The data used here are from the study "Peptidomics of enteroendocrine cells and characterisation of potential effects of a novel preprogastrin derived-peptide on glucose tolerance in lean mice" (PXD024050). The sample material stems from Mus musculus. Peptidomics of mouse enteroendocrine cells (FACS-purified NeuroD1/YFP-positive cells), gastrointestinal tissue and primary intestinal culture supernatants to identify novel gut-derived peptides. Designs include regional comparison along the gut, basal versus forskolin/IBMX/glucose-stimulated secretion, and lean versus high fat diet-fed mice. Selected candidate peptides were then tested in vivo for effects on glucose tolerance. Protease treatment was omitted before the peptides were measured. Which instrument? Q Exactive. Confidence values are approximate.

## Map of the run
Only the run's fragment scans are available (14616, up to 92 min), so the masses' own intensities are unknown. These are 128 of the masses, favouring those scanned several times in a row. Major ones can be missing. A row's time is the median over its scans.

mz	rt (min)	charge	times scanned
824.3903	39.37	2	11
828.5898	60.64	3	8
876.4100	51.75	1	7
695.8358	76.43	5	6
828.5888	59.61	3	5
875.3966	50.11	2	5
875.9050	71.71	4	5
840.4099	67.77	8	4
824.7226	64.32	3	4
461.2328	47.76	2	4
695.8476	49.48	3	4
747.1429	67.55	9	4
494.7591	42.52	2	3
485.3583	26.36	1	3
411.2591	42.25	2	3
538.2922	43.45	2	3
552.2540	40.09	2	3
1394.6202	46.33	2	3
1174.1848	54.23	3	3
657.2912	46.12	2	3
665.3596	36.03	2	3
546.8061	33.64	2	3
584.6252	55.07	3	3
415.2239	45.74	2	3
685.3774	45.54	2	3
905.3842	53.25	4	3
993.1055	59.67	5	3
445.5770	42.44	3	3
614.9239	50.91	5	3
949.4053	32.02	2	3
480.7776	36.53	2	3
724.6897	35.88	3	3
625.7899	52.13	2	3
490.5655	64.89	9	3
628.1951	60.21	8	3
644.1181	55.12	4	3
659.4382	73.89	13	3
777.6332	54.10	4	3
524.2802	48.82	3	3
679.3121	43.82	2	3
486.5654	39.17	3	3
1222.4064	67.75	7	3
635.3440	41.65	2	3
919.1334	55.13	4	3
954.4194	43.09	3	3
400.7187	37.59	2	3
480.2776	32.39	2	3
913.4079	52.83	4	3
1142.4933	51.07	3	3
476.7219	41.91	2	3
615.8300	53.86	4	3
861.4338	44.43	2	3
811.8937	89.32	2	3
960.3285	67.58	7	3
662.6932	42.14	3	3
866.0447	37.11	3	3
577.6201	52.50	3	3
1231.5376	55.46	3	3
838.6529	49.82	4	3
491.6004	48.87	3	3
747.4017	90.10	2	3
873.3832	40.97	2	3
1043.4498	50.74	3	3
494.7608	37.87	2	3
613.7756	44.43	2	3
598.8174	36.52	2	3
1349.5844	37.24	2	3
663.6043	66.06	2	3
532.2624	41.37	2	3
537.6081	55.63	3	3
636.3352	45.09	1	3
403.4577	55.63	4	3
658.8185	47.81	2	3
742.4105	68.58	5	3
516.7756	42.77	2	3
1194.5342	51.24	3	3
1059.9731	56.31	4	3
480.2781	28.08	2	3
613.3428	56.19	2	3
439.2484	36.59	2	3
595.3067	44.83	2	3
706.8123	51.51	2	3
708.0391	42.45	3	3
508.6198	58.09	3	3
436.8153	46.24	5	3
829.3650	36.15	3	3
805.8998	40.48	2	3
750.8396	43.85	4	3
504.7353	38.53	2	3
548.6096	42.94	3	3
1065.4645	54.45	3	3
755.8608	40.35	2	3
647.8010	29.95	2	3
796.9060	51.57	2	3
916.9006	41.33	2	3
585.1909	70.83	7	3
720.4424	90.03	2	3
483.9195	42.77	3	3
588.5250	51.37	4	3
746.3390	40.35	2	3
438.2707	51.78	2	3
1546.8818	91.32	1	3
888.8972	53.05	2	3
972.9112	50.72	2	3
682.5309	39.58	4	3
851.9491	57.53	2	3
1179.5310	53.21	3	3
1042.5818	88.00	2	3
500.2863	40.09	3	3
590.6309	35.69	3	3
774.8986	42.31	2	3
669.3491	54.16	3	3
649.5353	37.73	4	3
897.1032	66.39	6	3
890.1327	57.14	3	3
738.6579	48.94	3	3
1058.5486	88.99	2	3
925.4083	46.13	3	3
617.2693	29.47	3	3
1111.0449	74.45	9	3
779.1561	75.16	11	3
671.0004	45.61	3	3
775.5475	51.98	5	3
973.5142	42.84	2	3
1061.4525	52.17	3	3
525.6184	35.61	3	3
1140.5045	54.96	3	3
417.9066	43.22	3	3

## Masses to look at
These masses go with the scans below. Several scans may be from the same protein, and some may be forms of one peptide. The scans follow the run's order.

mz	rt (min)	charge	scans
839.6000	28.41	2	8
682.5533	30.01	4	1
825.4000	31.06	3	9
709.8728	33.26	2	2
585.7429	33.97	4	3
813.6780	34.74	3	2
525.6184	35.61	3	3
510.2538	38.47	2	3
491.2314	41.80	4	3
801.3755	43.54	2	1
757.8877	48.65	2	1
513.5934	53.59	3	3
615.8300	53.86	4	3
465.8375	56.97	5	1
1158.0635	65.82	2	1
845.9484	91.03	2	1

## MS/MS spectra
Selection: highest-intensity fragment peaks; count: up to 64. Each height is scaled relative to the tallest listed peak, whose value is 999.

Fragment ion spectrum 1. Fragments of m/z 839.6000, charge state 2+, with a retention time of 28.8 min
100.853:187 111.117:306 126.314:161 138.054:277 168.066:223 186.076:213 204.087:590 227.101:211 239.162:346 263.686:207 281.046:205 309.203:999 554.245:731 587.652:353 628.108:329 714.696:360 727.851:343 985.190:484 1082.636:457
Candidate: unassigned

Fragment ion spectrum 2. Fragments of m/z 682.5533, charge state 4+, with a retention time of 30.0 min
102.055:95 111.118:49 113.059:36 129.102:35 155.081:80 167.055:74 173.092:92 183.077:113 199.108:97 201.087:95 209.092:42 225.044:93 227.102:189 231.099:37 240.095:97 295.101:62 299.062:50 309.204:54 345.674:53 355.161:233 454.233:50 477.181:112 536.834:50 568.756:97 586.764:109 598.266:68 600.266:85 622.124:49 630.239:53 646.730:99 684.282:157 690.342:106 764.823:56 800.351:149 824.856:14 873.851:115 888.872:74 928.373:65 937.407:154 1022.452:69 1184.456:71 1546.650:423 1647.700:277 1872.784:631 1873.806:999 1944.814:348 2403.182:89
Candidate: EAEPEQVAPETPEDRDEDEREEK [good, 90%]
Annotated peaks:
690.342 → y5
345.674 → y5 2+
1546.650 → y12
1647.700 → y13
888.872 → y14 2+
1873.806 → y15
937.407 → y15 2+
1944.814 → y16
1022.452 → y17 2+
600.266 → y20 4+
201.087 → b2
684.282 → b6
129.102 → y1-H2O
764.823 → y12-H2O 2+
183.077 → b2-H2O
102.055 → a1
173.092 → a2
199.108 → int. TP
209.092 → int. EP-H2O
227.102 → int. EP
231.099 → int. ET
355.161 → int. PEQ

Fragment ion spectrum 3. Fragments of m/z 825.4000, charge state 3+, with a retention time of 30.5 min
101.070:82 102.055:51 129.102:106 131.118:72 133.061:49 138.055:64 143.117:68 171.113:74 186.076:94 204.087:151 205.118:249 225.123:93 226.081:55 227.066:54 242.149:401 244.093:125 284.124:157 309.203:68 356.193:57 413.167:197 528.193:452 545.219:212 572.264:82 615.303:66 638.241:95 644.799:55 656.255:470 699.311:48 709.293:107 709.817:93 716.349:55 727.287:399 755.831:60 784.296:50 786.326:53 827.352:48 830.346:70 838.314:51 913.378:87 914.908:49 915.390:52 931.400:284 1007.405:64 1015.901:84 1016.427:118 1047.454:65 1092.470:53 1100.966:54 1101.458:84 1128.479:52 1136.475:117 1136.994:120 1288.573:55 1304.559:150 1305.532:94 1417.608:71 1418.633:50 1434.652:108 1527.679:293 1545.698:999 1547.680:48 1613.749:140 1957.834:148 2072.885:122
Candidate: EGEGSKETPRVKRESSDRENPS [tentative, 60%]
Annotated peaks:
915.390 → b9
699.311 → y6-H2O
786.326 → y7-H2O
102.055 → a1

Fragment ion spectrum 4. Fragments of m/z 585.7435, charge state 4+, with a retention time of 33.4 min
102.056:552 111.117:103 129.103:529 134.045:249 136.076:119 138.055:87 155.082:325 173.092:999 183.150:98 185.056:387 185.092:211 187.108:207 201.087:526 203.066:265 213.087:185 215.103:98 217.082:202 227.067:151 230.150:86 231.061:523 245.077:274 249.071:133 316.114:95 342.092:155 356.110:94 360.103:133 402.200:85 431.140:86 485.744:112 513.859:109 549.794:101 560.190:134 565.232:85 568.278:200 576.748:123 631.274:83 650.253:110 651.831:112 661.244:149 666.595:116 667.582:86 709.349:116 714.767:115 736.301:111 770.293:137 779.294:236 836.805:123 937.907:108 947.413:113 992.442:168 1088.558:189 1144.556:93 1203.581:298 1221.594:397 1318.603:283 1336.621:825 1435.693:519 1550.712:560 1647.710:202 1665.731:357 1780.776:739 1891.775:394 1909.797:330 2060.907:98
Candidate: AEDDEDDDVDTKKQKTEEDD [firm, 99%]
Annotated peaks:
134.045 → y1
249.071 → y2
736.301 → y6
992.442 → y8
1221.594 → y10
1336.621 → y11
1435.693 → y12
1550.712 → y13
1665.731 → y14
1780.776 → y15
1909.797 → y16
201.087 → b2
316.114 → b3
431.140 → b4
560.190 → b5
231.061 → y2-H2O
360.103 → y3-H2O
1203.581 → y10-H2O
1318.603 → y11-H2O
709.349 → y12-H2O 2+
1647.710 → y14-H2O
1891.775 → y16-H2O
173.092 → a2
187.108 → int. DV-CO
215.103 → int. DV
217.082 → int. DT
227.067 → int. ED-H2O
230.150 → int. TK
245.077 → int. ED
102.056 → immonium E

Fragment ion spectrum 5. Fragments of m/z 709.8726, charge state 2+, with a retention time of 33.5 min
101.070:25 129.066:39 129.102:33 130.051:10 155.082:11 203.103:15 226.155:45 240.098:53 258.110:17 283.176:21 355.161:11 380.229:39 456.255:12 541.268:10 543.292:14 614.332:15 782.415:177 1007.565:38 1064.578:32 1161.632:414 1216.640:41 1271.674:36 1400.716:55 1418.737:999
Candidate: (ac)-SQPGPKPAASPRPS [firm, 99%]
Annotated peaks:
203.103 → y2
456.255 → y4
543.292 → y5
614.332 → y6
782.415 → y8
1007.565 → y10
1064.578 → y11
1161.632 → y12
130.051 → b1
258.110 → b2
355.161 → b3
1216.640 → b12
1271.674 → y13-H2O
240.098 → b2-H2O
1418.737 → precursor
155.082 → int. PG
226.155 → int. PK
283.176 → int. GPK
380.229 → int. PGPK
101.070 → immonium Q

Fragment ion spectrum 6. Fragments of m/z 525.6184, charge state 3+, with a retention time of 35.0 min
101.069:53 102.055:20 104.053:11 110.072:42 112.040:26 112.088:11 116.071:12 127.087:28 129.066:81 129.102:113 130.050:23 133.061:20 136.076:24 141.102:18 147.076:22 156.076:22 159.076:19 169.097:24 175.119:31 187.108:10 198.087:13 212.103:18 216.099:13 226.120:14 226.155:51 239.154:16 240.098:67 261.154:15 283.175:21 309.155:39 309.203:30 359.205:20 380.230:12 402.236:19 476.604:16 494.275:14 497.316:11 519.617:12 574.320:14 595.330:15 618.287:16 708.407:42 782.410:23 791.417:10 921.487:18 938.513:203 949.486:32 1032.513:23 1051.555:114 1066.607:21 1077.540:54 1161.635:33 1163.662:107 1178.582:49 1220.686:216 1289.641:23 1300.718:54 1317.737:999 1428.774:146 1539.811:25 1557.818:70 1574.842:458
Against scan 5, the neutral mass is about 156.10 Da heavier. The peaks in common include that scan's b1. Moved by the same mass: scan 5's y2 to 359.205 (y3 here), y8 to 938.513 (y9 here), y10 to 1163.662 (y11 here), y11 to 1220.686 (y12 here), y12 to 1317.737 (y13 here).
Candidate: (ac)-SQPGPKPAASPRPSR [firm, 99%]
Annotated peaks:
175.119 → y1
359.205 → y3
938.513 → y9
1066.607 → y10
1163.662 → y11
1220.686 → y12
1317.737 → y13
130.050 → b1
595.330 → y5-NH3
921.487 → y9-NH3
1300.718 → y13-NH3
1428.774 → y14-NH3
240.098 → b2-H2O
102.055 → a1
519.617 → precursor-H2O 3+
1574.842 → precursor
141.102 → int. PA-CO
159.076 → int. AS
169.097 → int. PA
226.120 → int. QP
226.155 → int. PK
283.175 → int. GPK
380.230 → int. PGPK
112.088 → immonium R-NH3

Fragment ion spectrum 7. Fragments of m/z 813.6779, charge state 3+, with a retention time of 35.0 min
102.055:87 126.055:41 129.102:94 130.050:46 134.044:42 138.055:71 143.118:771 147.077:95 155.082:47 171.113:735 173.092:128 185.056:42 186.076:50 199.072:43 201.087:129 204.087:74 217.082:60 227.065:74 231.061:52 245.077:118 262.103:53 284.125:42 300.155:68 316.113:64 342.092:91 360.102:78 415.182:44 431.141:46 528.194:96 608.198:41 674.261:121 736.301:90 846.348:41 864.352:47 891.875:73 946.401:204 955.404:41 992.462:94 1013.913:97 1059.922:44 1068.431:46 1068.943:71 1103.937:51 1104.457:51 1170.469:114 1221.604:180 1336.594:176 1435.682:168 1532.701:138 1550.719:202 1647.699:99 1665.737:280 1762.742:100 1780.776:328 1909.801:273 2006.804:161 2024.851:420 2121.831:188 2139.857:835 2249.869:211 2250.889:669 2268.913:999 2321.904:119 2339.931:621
Relative to scan 4, this peptide measures about 99.07 Da heavier. The peaks in common include scan 4's y6, y8, y10, y12, y13, y14, y15 and y16. Shifted by that mass: scan 4's b2 to 300.155 (b3 here), b3 to 415.182 (b4 here).
Candidate: VAEDDEDDDVDTKKQKTEEDD [firm, 99%]
Annotated peaks:
134.044 → y1
608.198 → y5
736.301 → y6
864.352 → y7
992.462 → y8
1221.604 → y10
1435.682 → y12
1550.719 → y13
1665.737 → y14
1780.776 → y15
1909.801 → y16
955.404 → y16 2+
2024.851 → y17
2139.857 → y18
2268.913 → y19
2339.931 → y20
1170.469 → y20 2+
171.113 → b2
300.155 → b3
415.182 → b4
231.061 → y2-H2O
360.102 → y3-H2O
846.348 → y7-H2O
1532.701 → y13-H2O
1762.742 → y15-H2O
946.401 → y16-H2O 2+
2006.804 → y17-H2O
2121.831 → y18-H2O
2250.889 → y19-H2O
2321.904 → y20-H2O
143.118 → a2
173.092 → int. AE-CO
199.072 → int. DT-H2O
201.087 → int. AE
217.082 → int. DT
227.065 → int. ED-H2O
245.077 → int. ED
316.113 → int. AED
431.141 → int. AEDD
102.055 → immonium E

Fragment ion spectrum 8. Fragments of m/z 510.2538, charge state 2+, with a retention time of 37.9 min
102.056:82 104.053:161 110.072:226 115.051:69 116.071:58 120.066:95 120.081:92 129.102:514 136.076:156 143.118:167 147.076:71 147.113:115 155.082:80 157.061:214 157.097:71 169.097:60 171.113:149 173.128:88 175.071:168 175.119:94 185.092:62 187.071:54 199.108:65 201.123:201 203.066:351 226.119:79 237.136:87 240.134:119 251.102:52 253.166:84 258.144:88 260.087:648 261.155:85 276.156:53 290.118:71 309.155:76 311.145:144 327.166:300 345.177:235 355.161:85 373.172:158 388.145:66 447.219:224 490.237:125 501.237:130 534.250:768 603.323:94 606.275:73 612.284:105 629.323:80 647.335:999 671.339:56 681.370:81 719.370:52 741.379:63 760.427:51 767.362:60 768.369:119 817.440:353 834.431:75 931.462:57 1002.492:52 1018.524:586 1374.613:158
Candidate: SDGLLSGNEK [good, 90%]
Annotated peaks:
147.113 → y1
276.156 → y2
447.219 → y4
534.250 → y5
647.335 → y6
817.440 → y8
203.066 → b2
260.087 → b3
373.172 → b4
129.102 → y1-H2O
258.144 → y2-H2O
629.323 → y6-H2O
355.161 → b4-H2O
175.071 → a2
345.177 → a4
143.118 → int. GL-CO
171.113 → int. GL
173.128 → int. LS-CO
201.123 → int. LS
388.145 → int. SGNE
102.056 → immonium E

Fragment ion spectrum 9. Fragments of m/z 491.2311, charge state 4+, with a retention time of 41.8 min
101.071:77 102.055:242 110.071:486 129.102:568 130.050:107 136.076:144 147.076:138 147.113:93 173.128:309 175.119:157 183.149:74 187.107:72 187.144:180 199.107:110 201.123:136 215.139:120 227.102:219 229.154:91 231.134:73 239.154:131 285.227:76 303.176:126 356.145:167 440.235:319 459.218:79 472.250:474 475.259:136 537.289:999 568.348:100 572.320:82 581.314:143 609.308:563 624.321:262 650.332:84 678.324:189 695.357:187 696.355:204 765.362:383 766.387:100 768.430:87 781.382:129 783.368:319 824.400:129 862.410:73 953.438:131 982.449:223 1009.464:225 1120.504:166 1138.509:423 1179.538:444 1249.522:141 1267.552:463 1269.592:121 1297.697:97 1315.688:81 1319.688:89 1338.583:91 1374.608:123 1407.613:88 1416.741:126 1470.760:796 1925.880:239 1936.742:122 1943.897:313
Candidate: RVSEHSSPEEEASPHQR [firm, 99%]
Annotated peaks:
175.119 → y1
303.176 → y2
440.235 → y3
537.289 → y4
624.321 → y5
695.357 → y6
824.400 → y7
953.438 → y8
1179.538 → y10
472.250 → b4
609.308 → b5
783.368 → b7
1009.464 → b9
1138.509 → b10
1267.552 → b11
1338.583 → b12
678.324 → b6-H2O
765.362 → b7-H2O
862.410 → b8-H2O
1120.504 → b10-H2O
1407.613 → b13-H2O
581.314 → a5
187.107 → int. VS
199.107 → int. PE-CO
227.102 → int. PE
356.145 → int. PEE
101.071 → immonium Q
102.055 → immonium E
110.071 → immonium H

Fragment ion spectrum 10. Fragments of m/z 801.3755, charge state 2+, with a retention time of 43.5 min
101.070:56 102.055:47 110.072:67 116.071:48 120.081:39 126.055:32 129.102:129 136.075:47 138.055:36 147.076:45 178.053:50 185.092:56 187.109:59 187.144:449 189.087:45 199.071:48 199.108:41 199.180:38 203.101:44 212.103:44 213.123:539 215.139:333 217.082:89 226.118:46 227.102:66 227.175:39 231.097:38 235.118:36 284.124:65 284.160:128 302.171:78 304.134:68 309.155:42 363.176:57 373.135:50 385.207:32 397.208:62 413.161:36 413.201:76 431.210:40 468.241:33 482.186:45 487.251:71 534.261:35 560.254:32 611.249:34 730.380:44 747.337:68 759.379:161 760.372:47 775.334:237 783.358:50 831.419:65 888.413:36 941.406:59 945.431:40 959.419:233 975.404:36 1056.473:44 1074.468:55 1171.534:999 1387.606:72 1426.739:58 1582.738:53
Candidate: TLSEPGEEPQHPSPP [firm, 99%]
Annotated peaks:
116.071 → y1
213.123 → y2
397.208 → y4
534.261 → y5
759.379 → y7
888.413 → y8
1074.468 → y10
1171.534 → y11
1387.606 → y13
215.139 → b2
302.171 → b3
431.210 → b4
1056.473 → y10-H2O
284.160 → b3-H2O
413.201 → b4-H2O
187.144 → a2
185.092 → int. PS
189.087 → int. SE-CO
199.071 → int. SE-H2O
199.108 → int. EP-CO
217.082 → int. SE
226.118 → int. PQ
227.102 → int. EP
235.118 → int. HP
284.124 → int. EPG
363.176 → int. PQH
101.070 → immonium Q
102.055 → immonium E
110.072 → immonium H

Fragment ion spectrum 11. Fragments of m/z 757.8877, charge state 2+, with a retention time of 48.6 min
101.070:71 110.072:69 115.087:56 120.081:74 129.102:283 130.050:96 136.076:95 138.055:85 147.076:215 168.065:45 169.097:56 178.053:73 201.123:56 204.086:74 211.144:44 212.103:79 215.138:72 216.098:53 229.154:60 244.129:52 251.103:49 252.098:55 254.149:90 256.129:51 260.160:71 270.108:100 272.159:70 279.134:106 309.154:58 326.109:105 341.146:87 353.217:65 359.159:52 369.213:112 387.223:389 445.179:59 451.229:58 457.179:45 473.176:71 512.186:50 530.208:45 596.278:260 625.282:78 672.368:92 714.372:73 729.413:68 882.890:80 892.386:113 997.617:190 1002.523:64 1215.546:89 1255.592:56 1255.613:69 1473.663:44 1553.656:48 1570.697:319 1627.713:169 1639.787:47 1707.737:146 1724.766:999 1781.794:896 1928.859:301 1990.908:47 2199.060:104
Candidate: KVEEEVINDQALQ [good, 90%]
Annotated peaks:
147.076 → y1
260.160 → y2
714.372 → b6
1255.613 → b11
130.050 → y1-NH3
211.144 → b2-NH3
101.070 → immonium Q

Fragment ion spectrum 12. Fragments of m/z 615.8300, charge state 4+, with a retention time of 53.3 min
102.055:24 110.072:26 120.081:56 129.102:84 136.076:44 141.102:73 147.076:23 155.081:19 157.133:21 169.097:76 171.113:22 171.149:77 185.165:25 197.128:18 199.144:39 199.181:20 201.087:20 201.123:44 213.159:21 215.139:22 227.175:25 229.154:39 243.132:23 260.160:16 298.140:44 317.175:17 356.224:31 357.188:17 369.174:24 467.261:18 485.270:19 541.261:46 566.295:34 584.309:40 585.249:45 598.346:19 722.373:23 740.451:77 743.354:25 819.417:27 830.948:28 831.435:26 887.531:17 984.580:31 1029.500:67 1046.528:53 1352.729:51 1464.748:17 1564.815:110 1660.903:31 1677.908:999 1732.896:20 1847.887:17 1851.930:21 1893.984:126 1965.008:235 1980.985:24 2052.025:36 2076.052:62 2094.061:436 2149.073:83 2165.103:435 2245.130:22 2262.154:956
Candidate: VVPAEATDPVEQRAQEAPRRQL [good, 90%]
Annotated peaks:
260.160 → y2
740.451 → y6
1677.908 → y14
1893.984 → y16
1965.008 → y17
2094.061 → y18
2165.103 → y19
722.373 → y19 3+
2262.154 → y20
566.295 → y20 4+
199.144 → b2
243.132 → y2-NH3
830.948 → y14-NH3 2+
2076.052 → y18-H2O
2245.130 → y20-NH3
171.149 → a2
141.102 → int. PA-CO
169.097 → int. PA
197.128 → int. VP
201.087 → int. AE
298.140 → int. PAE
369.174 → int. PAEA
585.249 → int. PAEATD
102.055 → immonium E

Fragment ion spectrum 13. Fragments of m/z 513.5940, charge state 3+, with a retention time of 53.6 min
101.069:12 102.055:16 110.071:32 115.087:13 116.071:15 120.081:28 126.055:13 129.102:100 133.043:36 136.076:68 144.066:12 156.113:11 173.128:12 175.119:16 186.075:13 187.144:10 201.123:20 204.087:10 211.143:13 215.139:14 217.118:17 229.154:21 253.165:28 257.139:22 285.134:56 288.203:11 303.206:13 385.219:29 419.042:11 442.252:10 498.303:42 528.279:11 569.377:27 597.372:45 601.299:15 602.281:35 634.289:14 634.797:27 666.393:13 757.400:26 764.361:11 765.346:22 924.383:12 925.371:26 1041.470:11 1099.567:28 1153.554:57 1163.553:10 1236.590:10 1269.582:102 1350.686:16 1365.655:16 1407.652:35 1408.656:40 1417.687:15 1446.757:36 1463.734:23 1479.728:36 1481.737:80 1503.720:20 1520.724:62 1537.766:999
Candidate: LRDLVC(cam)YC(cam)RARG [firm, 99%]
Annotated peaks:
1041.470 → y8
1269.582 → y10
385.219 → b3
498.303 → b4
597.372 → b5
757.400 → b6
1236.590 → b9
1463.734 → b11
442.252 → y4-NH3
602.281 → y5-NH3
765.346 → y6-NH3
925.371 → y7-NH3
1408.656 → y11-NH3
253.165 → b2-NH3
569.377 → a5
133.043 → immonium C(cam)
136.076 → immonium Y

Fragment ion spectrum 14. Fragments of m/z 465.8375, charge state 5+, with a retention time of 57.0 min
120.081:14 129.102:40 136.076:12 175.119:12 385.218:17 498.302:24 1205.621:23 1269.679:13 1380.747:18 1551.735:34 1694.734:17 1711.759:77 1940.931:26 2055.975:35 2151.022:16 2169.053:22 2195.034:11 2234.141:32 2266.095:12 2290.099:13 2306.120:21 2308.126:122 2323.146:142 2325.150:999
Against scan 13, this peptide measures about 786.39 Da heavier. Shared peaks include that scan's b3 and b4. Shifted by that mass: scan 13's y10 to 2055.975 (y16 here).
Candidate: LRDLVC(cam)YC(cam)RARGC(cam)KGRER [tentative, 60%]
Annotated peaks:
175.119 → y1
1940.931 → y15
2055.975 → y16
385.218 → b3
498.302 → b4
2151.022 → b17
1551.735 → y12-NH3
1711.759 → y13-NH3
2195.034 → y17-NH3
2325.150 → precursor
136.076 → immonium Y

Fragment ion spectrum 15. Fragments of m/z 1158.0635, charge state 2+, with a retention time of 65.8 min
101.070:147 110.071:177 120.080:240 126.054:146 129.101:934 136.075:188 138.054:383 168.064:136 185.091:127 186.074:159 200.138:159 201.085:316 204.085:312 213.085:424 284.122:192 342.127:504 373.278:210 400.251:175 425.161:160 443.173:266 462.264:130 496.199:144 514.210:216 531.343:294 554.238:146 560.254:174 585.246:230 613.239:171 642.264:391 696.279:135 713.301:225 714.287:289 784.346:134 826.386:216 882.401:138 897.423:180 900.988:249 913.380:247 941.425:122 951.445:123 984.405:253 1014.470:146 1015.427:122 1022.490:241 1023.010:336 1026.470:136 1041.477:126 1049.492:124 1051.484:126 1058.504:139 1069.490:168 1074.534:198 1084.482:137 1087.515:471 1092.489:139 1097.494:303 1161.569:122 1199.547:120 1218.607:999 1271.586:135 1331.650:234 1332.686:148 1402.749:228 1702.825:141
Candidate: AEAPDETAQALGSADDELSAKLL [good, 90%]
Annotated peaks:
373.278 → y3
531.343 → y5
1218.607 → y12
1022.490 → y20 2+
201.085 → b2
613.239 → b6
714.287 → b7
913.380 → b9
984.405 → b10
1097.494 → b11
1049.492 → y21-NH3 2+
696.279 → b7-H2O
585.246 → a6
284.122 → int. APD
342.127 → int. PDE
400.251 → int. LSAK
443.173 → int. PDET
514.210 → int. PDETA
642.264 → int. PDETAQ
101.070 → immonium Q

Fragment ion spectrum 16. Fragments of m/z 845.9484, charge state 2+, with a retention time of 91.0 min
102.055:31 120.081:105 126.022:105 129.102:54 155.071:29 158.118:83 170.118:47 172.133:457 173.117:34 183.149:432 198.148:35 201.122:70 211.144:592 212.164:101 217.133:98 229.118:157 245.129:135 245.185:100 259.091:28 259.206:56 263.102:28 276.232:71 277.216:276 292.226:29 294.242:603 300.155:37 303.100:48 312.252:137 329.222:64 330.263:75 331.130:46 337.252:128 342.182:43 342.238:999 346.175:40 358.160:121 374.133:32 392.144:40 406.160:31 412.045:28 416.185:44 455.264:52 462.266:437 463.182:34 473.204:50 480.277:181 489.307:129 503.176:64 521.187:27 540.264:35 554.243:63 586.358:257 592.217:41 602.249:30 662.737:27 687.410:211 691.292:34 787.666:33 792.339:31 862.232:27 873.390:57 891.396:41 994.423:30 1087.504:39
Candidate: VEEFDASLLTPFPLL [firm, 99%]
Annotated peaks:
245.185 → y2
342.238 → y3
489.307 → y4
586.358 → y5
687.410 → y6
229.118 → b2
358.160 → b3
691.292 → b6
602.249 → b5-H2O
873.390 → b8-H2O
201.122 → a2
342.182 → int. PFP
346.175 → int. TPF
374.133 → int. EFD-H2O
392.144 → int. EFD
406.160 → int. EEF
455.264 → int. PFPL
463.182 → int. EFDA
521.187 → int. EEFD
102.055 → immonium E
120.081 → immonium F

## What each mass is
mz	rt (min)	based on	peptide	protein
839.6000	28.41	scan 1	not assigned	-
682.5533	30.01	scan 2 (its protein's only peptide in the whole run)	EAEPEQVAPETPEDRDEDEREEK	Dnmt1 (rests on one peptide)
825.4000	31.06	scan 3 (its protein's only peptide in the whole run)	EGEGSKETPRVKRESSDRENPS (uncertain)	Jade3, if the peptide is right (rests on one peptide)
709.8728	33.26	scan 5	(ac)-SQPGPKPAASPRPS	Cast
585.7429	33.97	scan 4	AEDDEDDDVDTKKQKTEEDD	Ptma
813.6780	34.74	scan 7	VAEDDEDDDVDTKKQKTEEDD	Ptma
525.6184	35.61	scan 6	(ac)-SQPGPKPAASPRPSR	Cast
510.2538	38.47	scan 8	SDGLLSGNEK	Krt19 (or a close relative)
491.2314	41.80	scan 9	RVSEHSSPEEEASPHQR	Ppp1r1b
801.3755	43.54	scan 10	TLSEPGEEPQHPSPP	Ppp1r1b
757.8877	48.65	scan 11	KVEEEVINDQALQ	Cast
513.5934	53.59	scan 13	LRDLVC(cam)YC(cam)RARG	Defa24 (or a close relative)
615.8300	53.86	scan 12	VVPAEATDPVEQRAQEAPRRQL	Cck
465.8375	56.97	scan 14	LRDLVC(cam)YC(cam)RARGC(cam)KGRER (uncertain)	Defa24 (or a close relative), if the peptide is right
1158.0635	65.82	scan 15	AEAPDETAQALGSADDELSAKLL	Efhd2
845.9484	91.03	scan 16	VEEFDASLLTPFPLL	Gsta1

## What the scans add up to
- Scans 4 and 7: 2 peptides of Prothymosin alpha (Ptma, P26350). These scans cover residues 91-111 of its 111 residues.
- Scans 5, 6 and 11: 3 peptides of Calpastatin (Cast, P51125). These scans cover residues 2-16 and 360-372 of its 788 residues.
- Scans 9 and 10: 2 peptides of Protein phosphatase 1 regulatory subunit 1B (Ppp1r1b, Q60829). These scans cover residues 40-56 and 180-194 of its 194 residues.